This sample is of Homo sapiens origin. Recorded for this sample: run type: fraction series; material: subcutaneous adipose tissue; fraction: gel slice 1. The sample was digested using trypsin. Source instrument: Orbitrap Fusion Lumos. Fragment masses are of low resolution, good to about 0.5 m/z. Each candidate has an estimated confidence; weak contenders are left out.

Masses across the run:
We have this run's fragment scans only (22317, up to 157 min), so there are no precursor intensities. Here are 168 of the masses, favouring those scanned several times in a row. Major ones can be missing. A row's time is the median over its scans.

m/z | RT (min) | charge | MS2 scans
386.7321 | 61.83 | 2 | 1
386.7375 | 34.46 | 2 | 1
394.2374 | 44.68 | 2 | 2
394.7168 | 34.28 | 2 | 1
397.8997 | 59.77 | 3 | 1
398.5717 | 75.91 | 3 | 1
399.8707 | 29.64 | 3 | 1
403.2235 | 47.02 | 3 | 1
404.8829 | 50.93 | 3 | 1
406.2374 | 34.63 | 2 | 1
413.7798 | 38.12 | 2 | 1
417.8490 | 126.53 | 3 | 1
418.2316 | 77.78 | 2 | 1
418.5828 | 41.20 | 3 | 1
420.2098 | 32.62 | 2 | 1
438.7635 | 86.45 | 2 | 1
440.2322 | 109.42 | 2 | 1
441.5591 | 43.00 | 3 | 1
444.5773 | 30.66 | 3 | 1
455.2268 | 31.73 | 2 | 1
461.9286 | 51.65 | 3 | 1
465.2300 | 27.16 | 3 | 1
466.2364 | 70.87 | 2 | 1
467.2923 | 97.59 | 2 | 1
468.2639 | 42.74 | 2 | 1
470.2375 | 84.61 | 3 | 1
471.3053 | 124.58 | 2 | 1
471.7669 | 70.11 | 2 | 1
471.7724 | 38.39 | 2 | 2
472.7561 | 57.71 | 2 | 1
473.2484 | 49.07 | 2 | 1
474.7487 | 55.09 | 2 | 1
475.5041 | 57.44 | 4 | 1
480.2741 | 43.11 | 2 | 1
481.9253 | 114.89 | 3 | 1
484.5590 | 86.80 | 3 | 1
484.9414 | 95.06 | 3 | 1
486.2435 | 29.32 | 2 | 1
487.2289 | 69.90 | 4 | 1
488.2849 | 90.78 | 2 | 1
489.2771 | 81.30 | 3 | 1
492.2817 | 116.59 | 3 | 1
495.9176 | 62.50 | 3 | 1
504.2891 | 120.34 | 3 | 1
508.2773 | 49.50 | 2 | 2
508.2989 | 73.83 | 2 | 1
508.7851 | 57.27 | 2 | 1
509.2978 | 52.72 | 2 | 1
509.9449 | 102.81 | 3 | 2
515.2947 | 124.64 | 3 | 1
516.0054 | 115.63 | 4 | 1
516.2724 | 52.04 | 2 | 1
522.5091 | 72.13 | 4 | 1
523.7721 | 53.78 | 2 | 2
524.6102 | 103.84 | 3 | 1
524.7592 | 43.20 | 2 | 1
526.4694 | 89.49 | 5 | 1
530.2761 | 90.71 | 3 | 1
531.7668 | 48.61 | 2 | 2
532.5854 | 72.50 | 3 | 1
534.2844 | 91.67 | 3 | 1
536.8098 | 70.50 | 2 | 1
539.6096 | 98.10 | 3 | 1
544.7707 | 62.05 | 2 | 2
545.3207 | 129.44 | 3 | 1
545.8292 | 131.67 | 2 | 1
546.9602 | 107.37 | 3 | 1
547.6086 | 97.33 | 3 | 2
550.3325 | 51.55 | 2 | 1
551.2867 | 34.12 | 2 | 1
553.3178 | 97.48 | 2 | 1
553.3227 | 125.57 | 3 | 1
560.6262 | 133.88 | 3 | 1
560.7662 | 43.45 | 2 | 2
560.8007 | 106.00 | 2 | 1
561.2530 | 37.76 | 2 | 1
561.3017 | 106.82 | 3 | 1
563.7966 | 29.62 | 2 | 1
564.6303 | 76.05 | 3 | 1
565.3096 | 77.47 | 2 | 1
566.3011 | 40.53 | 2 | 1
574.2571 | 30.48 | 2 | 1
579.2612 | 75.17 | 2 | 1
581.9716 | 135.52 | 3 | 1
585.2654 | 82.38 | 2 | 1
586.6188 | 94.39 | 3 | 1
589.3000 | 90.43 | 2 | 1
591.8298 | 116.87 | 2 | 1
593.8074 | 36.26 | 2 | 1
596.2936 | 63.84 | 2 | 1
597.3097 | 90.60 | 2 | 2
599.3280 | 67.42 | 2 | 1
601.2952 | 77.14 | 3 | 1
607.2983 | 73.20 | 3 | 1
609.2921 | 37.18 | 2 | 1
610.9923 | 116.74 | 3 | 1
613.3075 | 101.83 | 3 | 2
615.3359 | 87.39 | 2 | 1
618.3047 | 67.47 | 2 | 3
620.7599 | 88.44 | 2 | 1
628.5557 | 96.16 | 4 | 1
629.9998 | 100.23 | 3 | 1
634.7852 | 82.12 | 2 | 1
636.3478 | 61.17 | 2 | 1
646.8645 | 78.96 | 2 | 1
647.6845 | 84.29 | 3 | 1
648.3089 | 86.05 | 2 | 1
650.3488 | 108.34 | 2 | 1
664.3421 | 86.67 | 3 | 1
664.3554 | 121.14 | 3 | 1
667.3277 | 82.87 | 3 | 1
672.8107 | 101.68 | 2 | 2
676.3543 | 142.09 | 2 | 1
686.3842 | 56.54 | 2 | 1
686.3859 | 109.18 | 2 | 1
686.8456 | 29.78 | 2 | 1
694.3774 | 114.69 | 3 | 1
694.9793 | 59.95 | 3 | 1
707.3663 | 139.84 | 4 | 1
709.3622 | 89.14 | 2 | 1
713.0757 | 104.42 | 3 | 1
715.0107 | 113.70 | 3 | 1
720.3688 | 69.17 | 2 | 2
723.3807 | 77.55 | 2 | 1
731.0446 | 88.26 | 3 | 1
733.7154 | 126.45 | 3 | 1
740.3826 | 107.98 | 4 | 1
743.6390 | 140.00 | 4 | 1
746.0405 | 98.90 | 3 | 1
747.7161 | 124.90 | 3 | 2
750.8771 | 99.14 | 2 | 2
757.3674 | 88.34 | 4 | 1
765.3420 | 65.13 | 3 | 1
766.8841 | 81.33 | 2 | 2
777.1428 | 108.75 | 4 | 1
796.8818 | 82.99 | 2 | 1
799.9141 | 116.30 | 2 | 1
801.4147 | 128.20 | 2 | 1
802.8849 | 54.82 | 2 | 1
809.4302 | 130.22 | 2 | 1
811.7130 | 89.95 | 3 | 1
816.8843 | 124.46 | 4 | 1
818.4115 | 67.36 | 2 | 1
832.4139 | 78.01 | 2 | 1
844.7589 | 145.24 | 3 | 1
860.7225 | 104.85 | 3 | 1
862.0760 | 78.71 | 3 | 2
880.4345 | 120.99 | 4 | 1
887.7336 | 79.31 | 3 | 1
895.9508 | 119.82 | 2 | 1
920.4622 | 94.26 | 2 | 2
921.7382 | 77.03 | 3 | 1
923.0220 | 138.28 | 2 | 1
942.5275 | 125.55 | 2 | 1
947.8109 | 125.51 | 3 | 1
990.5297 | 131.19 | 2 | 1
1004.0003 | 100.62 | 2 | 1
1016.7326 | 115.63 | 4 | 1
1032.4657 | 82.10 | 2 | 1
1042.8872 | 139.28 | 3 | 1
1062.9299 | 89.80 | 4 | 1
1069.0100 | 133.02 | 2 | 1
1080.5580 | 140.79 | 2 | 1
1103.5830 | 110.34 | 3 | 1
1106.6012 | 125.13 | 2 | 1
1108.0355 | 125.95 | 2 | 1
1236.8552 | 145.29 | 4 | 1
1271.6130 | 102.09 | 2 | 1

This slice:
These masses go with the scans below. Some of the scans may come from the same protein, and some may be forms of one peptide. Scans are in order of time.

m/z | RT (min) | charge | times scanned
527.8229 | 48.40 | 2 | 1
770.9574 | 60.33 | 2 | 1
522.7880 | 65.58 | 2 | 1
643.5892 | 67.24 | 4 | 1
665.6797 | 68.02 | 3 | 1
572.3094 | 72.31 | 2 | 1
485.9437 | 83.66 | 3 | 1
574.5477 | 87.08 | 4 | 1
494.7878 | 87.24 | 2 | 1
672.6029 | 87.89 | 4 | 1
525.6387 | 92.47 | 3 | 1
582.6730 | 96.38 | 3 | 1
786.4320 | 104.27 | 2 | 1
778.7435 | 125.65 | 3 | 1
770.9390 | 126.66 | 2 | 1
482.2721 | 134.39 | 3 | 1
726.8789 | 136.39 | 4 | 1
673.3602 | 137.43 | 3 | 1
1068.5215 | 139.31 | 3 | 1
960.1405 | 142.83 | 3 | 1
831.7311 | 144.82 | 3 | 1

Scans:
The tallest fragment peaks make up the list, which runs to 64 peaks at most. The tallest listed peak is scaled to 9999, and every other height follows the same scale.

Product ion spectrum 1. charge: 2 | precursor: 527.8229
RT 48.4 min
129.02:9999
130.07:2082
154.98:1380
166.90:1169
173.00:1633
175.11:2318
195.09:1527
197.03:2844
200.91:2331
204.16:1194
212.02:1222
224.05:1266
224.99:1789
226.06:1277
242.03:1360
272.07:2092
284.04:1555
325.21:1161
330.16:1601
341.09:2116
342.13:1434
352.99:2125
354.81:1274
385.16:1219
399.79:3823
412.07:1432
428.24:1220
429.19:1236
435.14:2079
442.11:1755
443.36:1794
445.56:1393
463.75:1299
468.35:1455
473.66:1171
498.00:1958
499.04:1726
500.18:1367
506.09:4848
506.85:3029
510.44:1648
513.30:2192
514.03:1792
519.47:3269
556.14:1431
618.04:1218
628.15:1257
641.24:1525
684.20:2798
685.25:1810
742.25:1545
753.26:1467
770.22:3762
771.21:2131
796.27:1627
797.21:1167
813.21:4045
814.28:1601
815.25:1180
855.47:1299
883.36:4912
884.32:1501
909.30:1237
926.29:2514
Fragment assignments:
175.11,y1
272.07,y2
556.14,y4
684.20,y5
813.21,y6
926.29,y7
463.75,y7^2
242.03,b2
224.05,b2-H2O
224.99,b2-NH3
352.99,b3-H2O
814.28,y6 13C
Likeliest peptide: KLEQLK(carb)PR
Conf.: 85%

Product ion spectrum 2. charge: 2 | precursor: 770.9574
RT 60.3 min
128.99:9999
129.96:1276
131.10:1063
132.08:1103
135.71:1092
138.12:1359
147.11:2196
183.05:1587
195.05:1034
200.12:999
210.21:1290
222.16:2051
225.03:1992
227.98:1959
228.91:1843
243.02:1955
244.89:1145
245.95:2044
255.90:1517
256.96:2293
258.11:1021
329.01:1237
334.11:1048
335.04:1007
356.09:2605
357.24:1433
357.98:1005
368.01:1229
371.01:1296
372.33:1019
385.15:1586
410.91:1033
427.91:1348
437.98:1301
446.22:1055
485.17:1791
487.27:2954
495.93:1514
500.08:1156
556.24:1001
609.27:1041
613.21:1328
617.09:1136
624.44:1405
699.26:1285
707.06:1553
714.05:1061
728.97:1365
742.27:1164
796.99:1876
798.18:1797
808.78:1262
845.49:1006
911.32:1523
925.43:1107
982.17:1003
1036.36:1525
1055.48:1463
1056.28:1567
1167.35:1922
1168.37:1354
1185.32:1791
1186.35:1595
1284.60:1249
Fragment assignments:
147.11,y1
245.95,y2
487.27,y4
1056.28,y9
1185.32,y10
1284.60,y11
256.96,b2
356.09,b3
485.17,b4
556.24,b5
925.43,b8
128.99,y1-H2O
227.98,y2-H2O
1036.36,b9-H2O
1167.35,b10 or y10-H2O
1186.35,y10 13C
Likeliest peptide: KKVEAQLQELQVK
Conf.: 99%

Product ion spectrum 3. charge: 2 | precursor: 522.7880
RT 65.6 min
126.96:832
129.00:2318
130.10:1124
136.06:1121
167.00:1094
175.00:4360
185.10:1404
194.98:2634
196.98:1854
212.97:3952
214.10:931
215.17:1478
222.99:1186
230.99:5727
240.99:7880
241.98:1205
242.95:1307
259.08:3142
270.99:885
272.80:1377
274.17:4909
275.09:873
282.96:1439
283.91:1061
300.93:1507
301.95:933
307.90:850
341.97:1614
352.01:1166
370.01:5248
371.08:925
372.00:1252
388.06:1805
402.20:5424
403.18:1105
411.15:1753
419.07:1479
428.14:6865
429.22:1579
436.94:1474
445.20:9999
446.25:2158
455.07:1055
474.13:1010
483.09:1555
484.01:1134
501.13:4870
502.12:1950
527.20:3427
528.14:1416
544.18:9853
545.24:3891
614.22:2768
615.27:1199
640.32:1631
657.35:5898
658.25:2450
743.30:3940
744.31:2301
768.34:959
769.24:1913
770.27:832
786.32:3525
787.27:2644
Fragment assignments:
175.00,y1
274.17,y2
445.20,y3
544.18,y4
272.80,y4^2
657.35,y5
786.32,y6
259.08,b2
388.06,b3
501.13,b4
640.32,y5-NH3
240.99,b2-H2O
370.01,b3-H2O
483.09,b4-H2O
230.99,a2
371.08,b3-H2O 13C
446.25,y3 13C
502.12,b4 13C
545.24,y4 13C
658.25,y5 13C
Likeliest peptide: EEELVK(carb)VR
Conf.: 90%

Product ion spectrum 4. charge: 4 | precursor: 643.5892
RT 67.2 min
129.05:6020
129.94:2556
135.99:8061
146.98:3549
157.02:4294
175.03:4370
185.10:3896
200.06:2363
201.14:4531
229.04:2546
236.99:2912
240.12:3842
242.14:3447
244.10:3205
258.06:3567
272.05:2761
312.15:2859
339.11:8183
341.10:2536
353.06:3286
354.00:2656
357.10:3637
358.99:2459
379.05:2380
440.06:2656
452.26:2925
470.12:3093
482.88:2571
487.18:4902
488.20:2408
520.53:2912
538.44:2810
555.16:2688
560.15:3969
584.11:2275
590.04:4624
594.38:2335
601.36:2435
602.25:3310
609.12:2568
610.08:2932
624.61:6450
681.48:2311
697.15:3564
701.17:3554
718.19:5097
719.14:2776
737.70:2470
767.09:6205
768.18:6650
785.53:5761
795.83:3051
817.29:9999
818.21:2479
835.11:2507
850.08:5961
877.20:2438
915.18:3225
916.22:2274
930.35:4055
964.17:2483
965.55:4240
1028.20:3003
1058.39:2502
Fragment assignments:
175.03,y1
312.15,y2
242.14,y3^2
877.20,y7
817.29,y14^2
185.10,b2
272.05,b3
768.18,b8
244.10,a3
157.02,a2 or y1-H2O
697.15,b7 or b21^3
Likeliest peptide: LASEAKPAAVAAENEEIGSHIK(carb)HR
Conf.: 80%

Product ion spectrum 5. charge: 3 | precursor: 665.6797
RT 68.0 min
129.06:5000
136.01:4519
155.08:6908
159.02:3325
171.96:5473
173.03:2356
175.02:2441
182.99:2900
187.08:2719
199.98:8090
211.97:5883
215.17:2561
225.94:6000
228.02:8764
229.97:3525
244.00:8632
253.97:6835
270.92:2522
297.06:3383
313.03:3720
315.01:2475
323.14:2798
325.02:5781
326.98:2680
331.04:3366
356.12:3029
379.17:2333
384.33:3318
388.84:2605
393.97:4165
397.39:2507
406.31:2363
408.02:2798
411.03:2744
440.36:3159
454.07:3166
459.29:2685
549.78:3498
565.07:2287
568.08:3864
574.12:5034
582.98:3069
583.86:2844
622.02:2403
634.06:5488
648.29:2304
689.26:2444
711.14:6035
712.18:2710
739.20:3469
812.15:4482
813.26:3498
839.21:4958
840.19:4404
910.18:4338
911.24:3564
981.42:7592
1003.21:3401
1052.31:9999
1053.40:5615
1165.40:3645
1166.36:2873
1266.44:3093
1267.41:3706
Fragment assignments:
244.00,y2
574.12,y6
711.14,y7
839.21,y8
910.18,y9
981.42,y10
1052.31,y11
1165.40,y12
1266.44,y13
199.98,b2
270.92,b3
215.17,b5^2
225.94,y2-H2O
326.98,y3-H2O
253.97,b3-NH3
411.03,b5-H2O
171.96,a2
689.26,y14-NH3^2 or y14-H2O^2
1053.40,y11 13C
1166.36,y12 13C
Likeliest peptide: QAAASATQTIAAAQHAASTPK
Conf.: 99%

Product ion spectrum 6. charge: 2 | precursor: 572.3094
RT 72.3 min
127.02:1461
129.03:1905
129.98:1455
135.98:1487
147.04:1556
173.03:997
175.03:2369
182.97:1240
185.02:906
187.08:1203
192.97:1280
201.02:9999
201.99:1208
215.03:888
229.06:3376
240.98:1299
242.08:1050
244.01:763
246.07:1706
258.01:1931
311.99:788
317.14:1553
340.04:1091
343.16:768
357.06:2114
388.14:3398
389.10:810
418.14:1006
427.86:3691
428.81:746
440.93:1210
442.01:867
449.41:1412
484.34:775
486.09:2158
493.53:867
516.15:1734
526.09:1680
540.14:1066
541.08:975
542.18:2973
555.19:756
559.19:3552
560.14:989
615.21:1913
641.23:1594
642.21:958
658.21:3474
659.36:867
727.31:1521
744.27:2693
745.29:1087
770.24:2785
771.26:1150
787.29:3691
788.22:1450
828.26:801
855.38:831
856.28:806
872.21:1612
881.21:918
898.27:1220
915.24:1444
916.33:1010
Fragment assignments:
175.03,y1
246.07,y2
317.14,y3
388.14,y4
559.19,y5
658.21,y6
787.29,y7
229.06,b2
357.06,b3
486.09,b4
898.27,b8
542.18,y5-NH3
641.23,y6-NH3
340.04,b3-NH3
201.02,a2
389.10,y4 13C
560.14,y5 13C
659.36,y6 13C
788.22,y7 13C
Likeliest peptide: DLQEVK(carb)AAAR
Conf.: 90%

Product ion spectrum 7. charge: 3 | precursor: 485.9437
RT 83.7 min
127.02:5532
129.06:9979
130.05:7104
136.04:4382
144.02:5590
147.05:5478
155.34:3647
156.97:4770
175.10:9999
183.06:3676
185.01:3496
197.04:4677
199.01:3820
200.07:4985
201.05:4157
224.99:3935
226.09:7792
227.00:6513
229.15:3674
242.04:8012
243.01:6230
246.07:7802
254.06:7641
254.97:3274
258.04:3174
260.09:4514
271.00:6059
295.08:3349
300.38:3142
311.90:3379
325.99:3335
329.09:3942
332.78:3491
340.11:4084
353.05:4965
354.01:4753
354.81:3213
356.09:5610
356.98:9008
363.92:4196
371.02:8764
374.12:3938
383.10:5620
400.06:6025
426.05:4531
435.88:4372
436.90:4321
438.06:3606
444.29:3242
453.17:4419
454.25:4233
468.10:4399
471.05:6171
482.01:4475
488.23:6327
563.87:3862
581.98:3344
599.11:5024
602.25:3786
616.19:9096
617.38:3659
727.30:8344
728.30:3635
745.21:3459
Against scan 2, the neutral mass is about 85.09 Da lighter. Shared peaks include scan 2's y1 and y2. Moved by the same mass: that scan's b3 to 271.00 (b2 here), b4 to 400.06 (b3 here), b5 to 471.05 (b4 here).
Fragment assignments:
147.05,y1
246.07,y2
374.12,y3
616.19,y5
271.00,b2
400.06,b3
471.05,b4
599.11,b5
617.38,y5 13C
Likeliest peptide: K(carb)VEAQLQELQVK
Conf.: 90%

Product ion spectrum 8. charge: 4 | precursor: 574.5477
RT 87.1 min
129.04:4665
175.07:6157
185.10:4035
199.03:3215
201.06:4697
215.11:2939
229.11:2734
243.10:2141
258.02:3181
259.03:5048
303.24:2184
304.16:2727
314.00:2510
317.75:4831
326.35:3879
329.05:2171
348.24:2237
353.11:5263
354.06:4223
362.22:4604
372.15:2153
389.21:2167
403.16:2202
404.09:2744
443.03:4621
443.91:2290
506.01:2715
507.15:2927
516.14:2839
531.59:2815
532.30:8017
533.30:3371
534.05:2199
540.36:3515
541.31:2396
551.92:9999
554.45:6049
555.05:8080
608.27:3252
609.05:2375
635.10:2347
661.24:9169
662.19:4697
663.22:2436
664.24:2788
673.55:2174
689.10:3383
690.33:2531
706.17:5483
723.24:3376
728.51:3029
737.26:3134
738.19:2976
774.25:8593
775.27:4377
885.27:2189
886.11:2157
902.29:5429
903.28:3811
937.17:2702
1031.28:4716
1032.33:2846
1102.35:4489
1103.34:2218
Fragment assignments:
175.07,y1
303.24,y2
404.09,y3
532.30,y4
661.24,y5
774.25,y6
902.29,y7
1031.28,y8
516.14,y8^2
1102.35,y9
551.92,y9^2
608.27,y10^2
737.26,y12^2
723.24,b6
362.22,b6^2
885.27,y7-NH3
506.01,b4-H2O
635.10,b5-NH3
531.59,b9-H2O^2
533.30,y4 13C
662.19,y5 13C
775.27,y6 13C
903.28,y7 13C
1032.33,y8 13C
1103.34,y9 13C
Likeliest peptide: QK(carb)HSQAVEELAEQLEQTKR
Conf.: 80%

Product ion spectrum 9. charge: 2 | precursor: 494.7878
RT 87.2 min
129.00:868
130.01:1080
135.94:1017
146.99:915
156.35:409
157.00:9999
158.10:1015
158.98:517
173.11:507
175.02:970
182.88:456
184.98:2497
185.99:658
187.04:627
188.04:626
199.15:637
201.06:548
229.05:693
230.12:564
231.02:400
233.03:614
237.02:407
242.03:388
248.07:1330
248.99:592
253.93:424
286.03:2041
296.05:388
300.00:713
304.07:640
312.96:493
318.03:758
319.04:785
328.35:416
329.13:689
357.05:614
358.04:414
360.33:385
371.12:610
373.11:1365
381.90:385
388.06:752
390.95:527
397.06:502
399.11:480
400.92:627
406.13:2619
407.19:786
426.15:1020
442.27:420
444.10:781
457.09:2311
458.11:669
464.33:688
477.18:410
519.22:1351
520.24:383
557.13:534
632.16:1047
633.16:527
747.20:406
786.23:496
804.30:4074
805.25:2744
Fragment assignments:
146.99,y1
248.07,y2
319.04,y3
406.13,y4
519.22,y5
632.16,y6
804.30,y8
184.98,b2
242.03,b3
357.05,b4
129.00,y1-H2O
130.01,y1-NH3
388.06,y4-H2O
786.23,y8-H2O
157.00,a2
329.13,a4
407.19,y4 13C
520.24,y5 13C
633.16,y6 13C
805.25,y8 13C
Likeliest peptide: ALGDLISATK
Conf.: 99%

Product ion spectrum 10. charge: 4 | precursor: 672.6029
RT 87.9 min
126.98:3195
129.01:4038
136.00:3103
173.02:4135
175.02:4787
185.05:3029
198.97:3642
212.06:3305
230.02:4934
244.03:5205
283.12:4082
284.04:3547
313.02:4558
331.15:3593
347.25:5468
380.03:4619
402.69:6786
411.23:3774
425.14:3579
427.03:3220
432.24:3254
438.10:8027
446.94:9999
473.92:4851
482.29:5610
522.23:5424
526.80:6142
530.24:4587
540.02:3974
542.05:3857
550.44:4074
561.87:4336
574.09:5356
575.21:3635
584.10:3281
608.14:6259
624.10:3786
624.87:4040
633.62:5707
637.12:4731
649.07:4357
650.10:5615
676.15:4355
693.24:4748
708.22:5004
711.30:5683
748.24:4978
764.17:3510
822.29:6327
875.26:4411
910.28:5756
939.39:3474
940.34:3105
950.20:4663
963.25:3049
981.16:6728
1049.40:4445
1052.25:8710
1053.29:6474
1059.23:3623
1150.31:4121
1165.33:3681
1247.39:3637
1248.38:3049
Fragment assignments: no ion series assigned
Likeliest peptide: no confident match

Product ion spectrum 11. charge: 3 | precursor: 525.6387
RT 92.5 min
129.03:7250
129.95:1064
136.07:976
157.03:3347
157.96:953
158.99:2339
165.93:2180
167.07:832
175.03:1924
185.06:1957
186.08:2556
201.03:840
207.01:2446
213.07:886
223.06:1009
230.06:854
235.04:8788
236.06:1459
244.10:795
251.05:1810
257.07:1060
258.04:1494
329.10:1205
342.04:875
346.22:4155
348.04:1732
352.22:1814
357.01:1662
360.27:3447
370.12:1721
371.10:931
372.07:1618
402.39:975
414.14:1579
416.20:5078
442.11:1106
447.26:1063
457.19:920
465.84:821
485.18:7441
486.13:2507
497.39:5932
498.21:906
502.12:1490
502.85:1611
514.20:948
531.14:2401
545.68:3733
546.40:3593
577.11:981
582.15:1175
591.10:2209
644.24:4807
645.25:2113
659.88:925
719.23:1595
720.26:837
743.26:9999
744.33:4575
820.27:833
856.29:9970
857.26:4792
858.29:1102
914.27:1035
Fragment assignments:
175.03,y1
416.20,y3
531.14,y4
644.24,y5
743.26,y6
856.29,y7
497.39,y8^2
545.68,y9^2
659.88,y11^2
257.07,b3
370.12,b4
485.18,b5
582.15,b6
719.23,b7
360.27,b7^2
157.03,y1-H2O
129.03,b2 or b3^2
457.19,a5 or b9-H2O^2
486.13,b5 13C
645.25,y5 13C
720.26,b7 13C
744.33,y6 13C
857.26,y7 13C
Likeliest peptide: AGKLDPHLVLDQLR
Conf.: 99%

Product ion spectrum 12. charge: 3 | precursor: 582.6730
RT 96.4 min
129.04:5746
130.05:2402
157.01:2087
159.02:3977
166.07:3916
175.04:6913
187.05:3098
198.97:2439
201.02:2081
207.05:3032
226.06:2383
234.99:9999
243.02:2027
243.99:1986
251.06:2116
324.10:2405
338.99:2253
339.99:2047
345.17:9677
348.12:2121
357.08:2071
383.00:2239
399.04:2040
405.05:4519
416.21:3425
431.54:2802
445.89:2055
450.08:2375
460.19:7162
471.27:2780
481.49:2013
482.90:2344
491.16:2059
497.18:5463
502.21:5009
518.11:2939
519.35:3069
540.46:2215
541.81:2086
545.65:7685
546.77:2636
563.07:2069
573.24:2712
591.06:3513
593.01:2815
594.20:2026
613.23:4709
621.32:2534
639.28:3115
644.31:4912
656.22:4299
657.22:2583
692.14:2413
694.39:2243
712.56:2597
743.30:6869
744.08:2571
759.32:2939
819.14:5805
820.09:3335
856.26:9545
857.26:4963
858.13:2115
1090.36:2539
Compared with scan 11, this peptide measures about 171.10 Da heavier. Shared peaks include scan 11's y1, y3, y5, y6, y8^2 and y9^2. Shifted by that mass, divided by the ion's charge: that scan's b5 to 656.22 (b6 here), b7^2 to 445.89 (b8^2 here).
Fragment assignments:
175.04,y1
416.21,y3
644.31,y5
743.30,y6
497.18,y8^2
545.65,y9^2
482.90,y12^3
243.02,b2
656.22,b6
445.89,b8^2
157.01,y1-H2O
226.06,b2-NH3
639.28,b6-NH3
502.21,b9^2 or y13^3
Likeliest peptide: K(carb)AGKLDPHLVLDQLR
Conf.: 50%
Lower-ranked matches: KAGK(carb)LDPHLVLDQLR (confidence 35%)
The doubt is over which residue is modified.

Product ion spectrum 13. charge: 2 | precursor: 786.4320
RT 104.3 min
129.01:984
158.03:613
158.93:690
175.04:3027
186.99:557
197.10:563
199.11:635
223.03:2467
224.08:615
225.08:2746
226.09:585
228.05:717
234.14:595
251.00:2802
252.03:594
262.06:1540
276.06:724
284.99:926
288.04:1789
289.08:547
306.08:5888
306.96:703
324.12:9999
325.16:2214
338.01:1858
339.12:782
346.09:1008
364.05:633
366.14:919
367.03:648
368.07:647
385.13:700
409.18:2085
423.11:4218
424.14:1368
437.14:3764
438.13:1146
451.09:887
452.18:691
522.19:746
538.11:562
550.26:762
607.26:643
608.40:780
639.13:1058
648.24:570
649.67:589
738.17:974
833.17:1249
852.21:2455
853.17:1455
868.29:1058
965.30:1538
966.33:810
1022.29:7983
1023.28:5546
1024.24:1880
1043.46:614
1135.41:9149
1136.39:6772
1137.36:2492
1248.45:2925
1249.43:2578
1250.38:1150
Fragment assignments:
175.04,y1
276.06,y2
423.11,y3
538.11,y4
639.13,y5
738.17,y6
852.21,y7
965.30,y8
1022.29,y9
1135.41,y10
1248.45,y11
186.99,b2
324.12,b3
437.14,b4
550.26,b5
607.26,b6
158.03,y1-NH3
306.08,b3-H2O
158.93,a2
522.19,a5
424.14,y3 13C
438.13,b4 13C
853.17,y7 13C
966.33,y8 13C
1023.28,y9 13C
1136.39,y10 13C
1249.43,y11 13C
Likeliest peptide: VSHLLGINVTDFTR
Conf.: 99%

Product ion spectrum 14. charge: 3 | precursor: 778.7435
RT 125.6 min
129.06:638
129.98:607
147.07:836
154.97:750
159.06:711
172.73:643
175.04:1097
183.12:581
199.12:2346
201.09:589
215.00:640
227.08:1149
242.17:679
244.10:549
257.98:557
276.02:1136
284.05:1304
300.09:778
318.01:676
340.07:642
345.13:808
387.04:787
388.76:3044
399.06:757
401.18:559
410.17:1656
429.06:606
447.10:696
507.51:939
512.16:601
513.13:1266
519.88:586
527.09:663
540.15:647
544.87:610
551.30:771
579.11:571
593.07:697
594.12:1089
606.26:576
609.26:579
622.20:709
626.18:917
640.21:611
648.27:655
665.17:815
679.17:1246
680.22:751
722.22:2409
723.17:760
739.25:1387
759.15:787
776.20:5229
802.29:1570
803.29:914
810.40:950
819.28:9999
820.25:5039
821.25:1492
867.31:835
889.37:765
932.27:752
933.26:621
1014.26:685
Fragment assignments:
175.04,y1
276.02,y2
447.10,y3
594.12,y4
665.17,y5
722.22,y6
819.28,y7
410.17,y7^2
227.08,b2
284.05,b3
512.16,b5
640.21,b6
739.25,b7
810.40,b8
867.31,b9
551.30,b11^2
257.98,y2-H2O
429.06,y3-H2O
648.27,y5-NH3
802.29,y7-NH3
622.20,b6-H2O
199.12,a2 or b4^2
723.17,y6 13C
803.29,y7-NH3 13C
820.25,y7 13C
Likeliest peptide: IIGLDQVAGM(ox)SETALPGAFK(carb)TR
Conf.: 90%

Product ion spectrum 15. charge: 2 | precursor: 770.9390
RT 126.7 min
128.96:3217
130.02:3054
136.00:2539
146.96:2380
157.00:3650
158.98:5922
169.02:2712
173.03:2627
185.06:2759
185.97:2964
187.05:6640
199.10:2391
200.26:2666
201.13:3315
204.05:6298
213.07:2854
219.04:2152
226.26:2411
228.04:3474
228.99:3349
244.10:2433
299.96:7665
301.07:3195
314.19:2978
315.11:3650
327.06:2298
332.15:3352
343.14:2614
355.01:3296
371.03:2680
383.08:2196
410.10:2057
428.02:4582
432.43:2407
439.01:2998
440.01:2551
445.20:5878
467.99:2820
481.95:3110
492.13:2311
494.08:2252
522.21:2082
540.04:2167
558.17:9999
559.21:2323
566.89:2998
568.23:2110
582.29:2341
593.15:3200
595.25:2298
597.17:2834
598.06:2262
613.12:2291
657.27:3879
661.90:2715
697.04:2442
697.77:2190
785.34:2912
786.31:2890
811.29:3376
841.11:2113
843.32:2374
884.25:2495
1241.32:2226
Fragment assignments:
146.96,y1
204.05,y2
332.15,y3
445.20,y4
558.17,y5
657.27,y6
187.05,b2
299.96,b3
371.03,b4
884.25,b8
128.96,y1-H2O
185.97,y2-H2O
314.19,y3-H2O
169.02,b2-H2O
467.99,b5-NH3
597.17,b6-NH3
158.98,a2
343.14,a4
559.21,y5 13C
Likeliest peptide: GELANEVK(carb)VLLQGK
Conf.: 90%

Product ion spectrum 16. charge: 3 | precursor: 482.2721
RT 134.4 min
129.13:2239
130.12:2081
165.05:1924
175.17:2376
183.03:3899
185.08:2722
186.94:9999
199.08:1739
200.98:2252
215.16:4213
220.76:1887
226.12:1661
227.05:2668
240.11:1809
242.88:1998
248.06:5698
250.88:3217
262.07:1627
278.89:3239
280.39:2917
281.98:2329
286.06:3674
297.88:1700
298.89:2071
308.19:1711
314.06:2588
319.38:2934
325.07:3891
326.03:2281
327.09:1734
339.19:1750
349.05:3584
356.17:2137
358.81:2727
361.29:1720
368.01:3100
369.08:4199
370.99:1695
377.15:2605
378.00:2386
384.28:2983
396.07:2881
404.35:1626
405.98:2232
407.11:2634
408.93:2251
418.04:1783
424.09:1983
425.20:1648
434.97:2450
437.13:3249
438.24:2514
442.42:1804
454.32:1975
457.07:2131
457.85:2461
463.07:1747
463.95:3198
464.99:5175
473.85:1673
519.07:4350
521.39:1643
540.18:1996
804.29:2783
Relative to scan 9, the neutral mass is about 456.23 Da heavier. The peaks in common include scan 9's y2, y4, y5 and y8.
Fragment assignments:
248.06,y2
405.98,y4
519.07,y5
804.29,y8
215.16,b2
286.06,b3
457.07,b4
407.11,b8^2
463.95,b9^2
186.94,a2
Likeliest peptide: DVAK(carb)ALGDLISATK
Conf.: 90%

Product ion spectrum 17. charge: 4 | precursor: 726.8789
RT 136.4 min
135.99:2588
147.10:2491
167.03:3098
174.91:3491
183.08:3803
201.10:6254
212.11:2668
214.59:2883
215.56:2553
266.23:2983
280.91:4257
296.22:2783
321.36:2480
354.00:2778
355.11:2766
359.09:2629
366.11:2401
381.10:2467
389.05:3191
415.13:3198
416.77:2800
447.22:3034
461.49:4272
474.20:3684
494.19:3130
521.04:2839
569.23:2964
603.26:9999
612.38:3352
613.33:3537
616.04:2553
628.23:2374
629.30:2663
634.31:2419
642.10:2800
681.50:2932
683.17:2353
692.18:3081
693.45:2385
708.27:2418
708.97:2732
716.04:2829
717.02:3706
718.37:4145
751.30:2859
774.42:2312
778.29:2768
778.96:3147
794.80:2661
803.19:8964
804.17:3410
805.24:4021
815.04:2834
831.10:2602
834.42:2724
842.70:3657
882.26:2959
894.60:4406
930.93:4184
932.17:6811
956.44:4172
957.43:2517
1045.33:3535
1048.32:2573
Fragment assignments: no ion series assigned
Likeliest peptide: none found

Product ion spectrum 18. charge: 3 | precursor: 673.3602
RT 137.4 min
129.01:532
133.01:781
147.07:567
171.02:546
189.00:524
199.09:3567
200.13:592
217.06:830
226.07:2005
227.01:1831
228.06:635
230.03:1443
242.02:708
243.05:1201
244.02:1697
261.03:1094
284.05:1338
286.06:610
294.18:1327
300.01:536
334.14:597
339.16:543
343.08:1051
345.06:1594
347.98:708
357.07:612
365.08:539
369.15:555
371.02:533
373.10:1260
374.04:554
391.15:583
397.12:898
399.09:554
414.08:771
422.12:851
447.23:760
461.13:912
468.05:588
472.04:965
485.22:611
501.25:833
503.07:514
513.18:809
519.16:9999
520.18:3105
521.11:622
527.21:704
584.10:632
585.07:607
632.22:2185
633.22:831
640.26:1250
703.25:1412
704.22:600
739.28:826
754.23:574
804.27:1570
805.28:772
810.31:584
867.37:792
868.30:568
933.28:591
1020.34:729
Compared with scan 14, this peptide measures about 316.15 Da lighter. Shared peaks include that scan's b3, b6, b7, b8 and b9.
Fragment assignments:
147.07,y1
294.18,y2
365.08,y3
422.12,y4
519.16,y5
632.22,y6
703.25,y7
804.27,y8
933.28,y9
1020.34,y10
284.05,b3
397.12,b4
640.26,b6
739.28,b7
810.31,b8
867.37,b9
129.01,y1-H2O
199.09,a2
369.15,a4
520.18,y5 13C
633.22,y6 13C
704.22,y7 13C
805.28,y8 13C
868.30,b9 13C
Likeliest peptide: IIGLDQVAGMSETALPGAFK
Conf.: 99%

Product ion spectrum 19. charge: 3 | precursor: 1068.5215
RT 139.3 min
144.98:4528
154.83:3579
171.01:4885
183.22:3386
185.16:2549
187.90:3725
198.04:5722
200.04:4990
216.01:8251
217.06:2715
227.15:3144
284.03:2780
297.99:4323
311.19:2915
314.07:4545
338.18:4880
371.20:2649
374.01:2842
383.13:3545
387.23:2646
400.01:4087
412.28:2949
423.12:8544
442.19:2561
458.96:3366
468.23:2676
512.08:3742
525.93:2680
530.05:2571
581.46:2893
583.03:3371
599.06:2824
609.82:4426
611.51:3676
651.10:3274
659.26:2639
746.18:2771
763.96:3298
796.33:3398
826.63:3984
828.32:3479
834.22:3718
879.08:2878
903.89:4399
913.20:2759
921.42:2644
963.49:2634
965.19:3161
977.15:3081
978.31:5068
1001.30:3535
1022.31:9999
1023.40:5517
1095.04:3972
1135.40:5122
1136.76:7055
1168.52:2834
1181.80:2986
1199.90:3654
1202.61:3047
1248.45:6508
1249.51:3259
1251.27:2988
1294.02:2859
Fragment assignments: no ion series assigned
Likeliest peptide: no reliable match

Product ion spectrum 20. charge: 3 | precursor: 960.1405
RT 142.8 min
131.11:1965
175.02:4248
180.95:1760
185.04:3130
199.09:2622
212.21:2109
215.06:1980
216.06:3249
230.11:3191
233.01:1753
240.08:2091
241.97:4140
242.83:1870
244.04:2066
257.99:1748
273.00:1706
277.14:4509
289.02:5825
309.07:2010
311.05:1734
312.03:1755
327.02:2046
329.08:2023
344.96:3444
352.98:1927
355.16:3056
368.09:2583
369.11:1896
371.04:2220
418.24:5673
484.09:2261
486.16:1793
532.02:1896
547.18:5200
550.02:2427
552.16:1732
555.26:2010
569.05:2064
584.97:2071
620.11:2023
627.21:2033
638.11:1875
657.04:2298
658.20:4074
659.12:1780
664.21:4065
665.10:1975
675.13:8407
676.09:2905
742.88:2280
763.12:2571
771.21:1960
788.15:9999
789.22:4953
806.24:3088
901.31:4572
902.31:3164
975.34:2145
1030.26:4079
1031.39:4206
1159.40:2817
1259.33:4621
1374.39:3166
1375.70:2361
Fragment assignments:
175.02,y1
289.02,y2
418.24,y3
547.18,y4
675.13,y5
788.15,y6
901.31,y7
1030.26,y8
1259.33,y10
1374.39,y11
215.06,b2
806.24,b7
771.21,y6-NH3
742.88,y12-H2O^2
484.09,b4-NH3
1031.39,b9-NH3
620.11,a5
368.09,b3-H2O or b6^2
676.09,y5 13C
789.22,y6 13C
902.31,y7 13C
Likeliest peptide: LTK(carb)DFSALESQLQDTQELLQEENR
Conf.: 85%

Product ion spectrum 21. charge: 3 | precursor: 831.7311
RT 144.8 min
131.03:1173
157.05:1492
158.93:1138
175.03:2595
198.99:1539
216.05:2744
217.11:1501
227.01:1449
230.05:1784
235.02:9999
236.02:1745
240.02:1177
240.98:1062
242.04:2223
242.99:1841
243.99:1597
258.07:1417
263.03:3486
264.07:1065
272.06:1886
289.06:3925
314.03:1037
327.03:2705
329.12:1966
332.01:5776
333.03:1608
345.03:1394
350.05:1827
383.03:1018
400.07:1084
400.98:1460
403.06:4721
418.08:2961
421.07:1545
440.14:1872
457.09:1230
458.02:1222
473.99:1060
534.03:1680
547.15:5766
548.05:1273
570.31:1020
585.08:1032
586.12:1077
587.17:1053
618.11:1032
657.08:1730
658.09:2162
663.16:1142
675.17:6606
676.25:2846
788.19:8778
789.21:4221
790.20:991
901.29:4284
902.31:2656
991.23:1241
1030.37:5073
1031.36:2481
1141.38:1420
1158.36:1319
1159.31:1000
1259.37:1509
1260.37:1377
Compared with scan 20, the neutral mass is about 385.23 Da lighter. Recurring here: scan 20's y2, y3, y4, y5, y6, y7, y8 and y10. Moved by the same mass: scan 20's b7 to 421.07 (b4 here).
Fragment assignments:
175.03,y1
289.06,y2
418.08,y3
547.15,y4
675.17,y5
788.19,y6
901.29,y7
1030.37,y8
1158.36,y9
1259.37,y10
263.03,b2
350.05,b3
421.07,b4
534.03,b5
663.16,b6
991.23,b9
157.05,y1-H2O
272.06,y2-NH3
400.07,y3-H2O
403.06,b4-H2O
235.02,a2
332.01,b3-H2O or b6^2
548.05,y4 13C
676.25,y5 13C
789.21,y6 13C
902.31,y7 13C
1031.36,y8 13C
1159.31,y9 13C
1260.37,y10 13C
Likeliest peptide: DFSALESQLQDTQELLQEENR
Conf.: 99%

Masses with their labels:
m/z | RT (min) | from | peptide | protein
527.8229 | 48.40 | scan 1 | KLEQLK(carb)PR | TLN1 (or a close relative)
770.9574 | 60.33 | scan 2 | KKVEAQLQELQVK | MYH9
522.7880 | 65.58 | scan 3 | EEELVK(carb)VR | MYH9
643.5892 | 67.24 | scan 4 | LASEAKPAAVAAENEEIGSHIK(carb)HR (uncertain) | TLN1, if the peptide is right
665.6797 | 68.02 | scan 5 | QAAASATQTIAAAQHAASTPK | TLN1
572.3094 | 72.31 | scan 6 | DLQEVK(carb)AAAR | TLN1
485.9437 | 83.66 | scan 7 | K(carb)VEAQLQELQVK | MYH9
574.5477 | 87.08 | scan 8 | QK(carb)HSQAVEELAEQLEQTKR (uncertain) | MYH9, if the peptide is right
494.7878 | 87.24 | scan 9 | ALGDLISATK | TLN1
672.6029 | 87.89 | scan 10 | unassigned | -
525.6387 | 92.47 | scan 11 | AGKLDPHLVLDQLR | MYH9 (or a close relative)
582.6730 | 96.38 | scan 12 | K(carb)AGKLDPHLVLDQLR (site uncertain) | MYH9
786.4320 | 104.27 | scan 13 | VSHLLGINVTDFTR | MYH9
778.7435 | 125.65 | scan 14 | IIGLDQVAGM(ox)SETALPGAFK(carb)TR | MYH9
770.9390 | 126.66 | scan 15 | GELANEVK(carb)VLLQGK | MYH9
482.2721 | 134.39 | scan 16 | DVAK(carb)ALGDLISATK | TLN1
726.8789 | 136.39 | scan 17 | unassigned | -
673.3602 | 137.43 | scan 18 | IIGLDQVAGMSETALPGAFK | MYH9
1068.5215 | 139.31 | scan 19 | unassigned | -
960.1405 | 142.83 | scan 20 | LTK(carb)DFSALESQLQDTQELLQEENR | MYH9
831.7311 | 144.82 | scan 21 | DFSALESQLQDTQELLQEENR | MYH9

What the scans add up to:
- Scans 1, 5, 6, 9 and 16: 5 peptides of Talin-1 (TLN1, Q9Y490). These scans cover residues 923-943, 1063-1072, 2086-2099 and 2322-2329 of its 2541 residues. 1 of the peptides could also come from a close relative. Scan 4 may belong here too.
- Scans 2, 3, 7, 11, 12, 13, 14, 15, 18, 20 and 21: 11 peptides of Myosin-9 (MYH9, P35579). These scans cover residues 374-387, 618-639, 679-693, 851-858, 1227-1240, 1248-1260 and 1299-1322 of its 1960 residues. 1 of the peptides could also come from a close relative. Scan 8 may belong here too.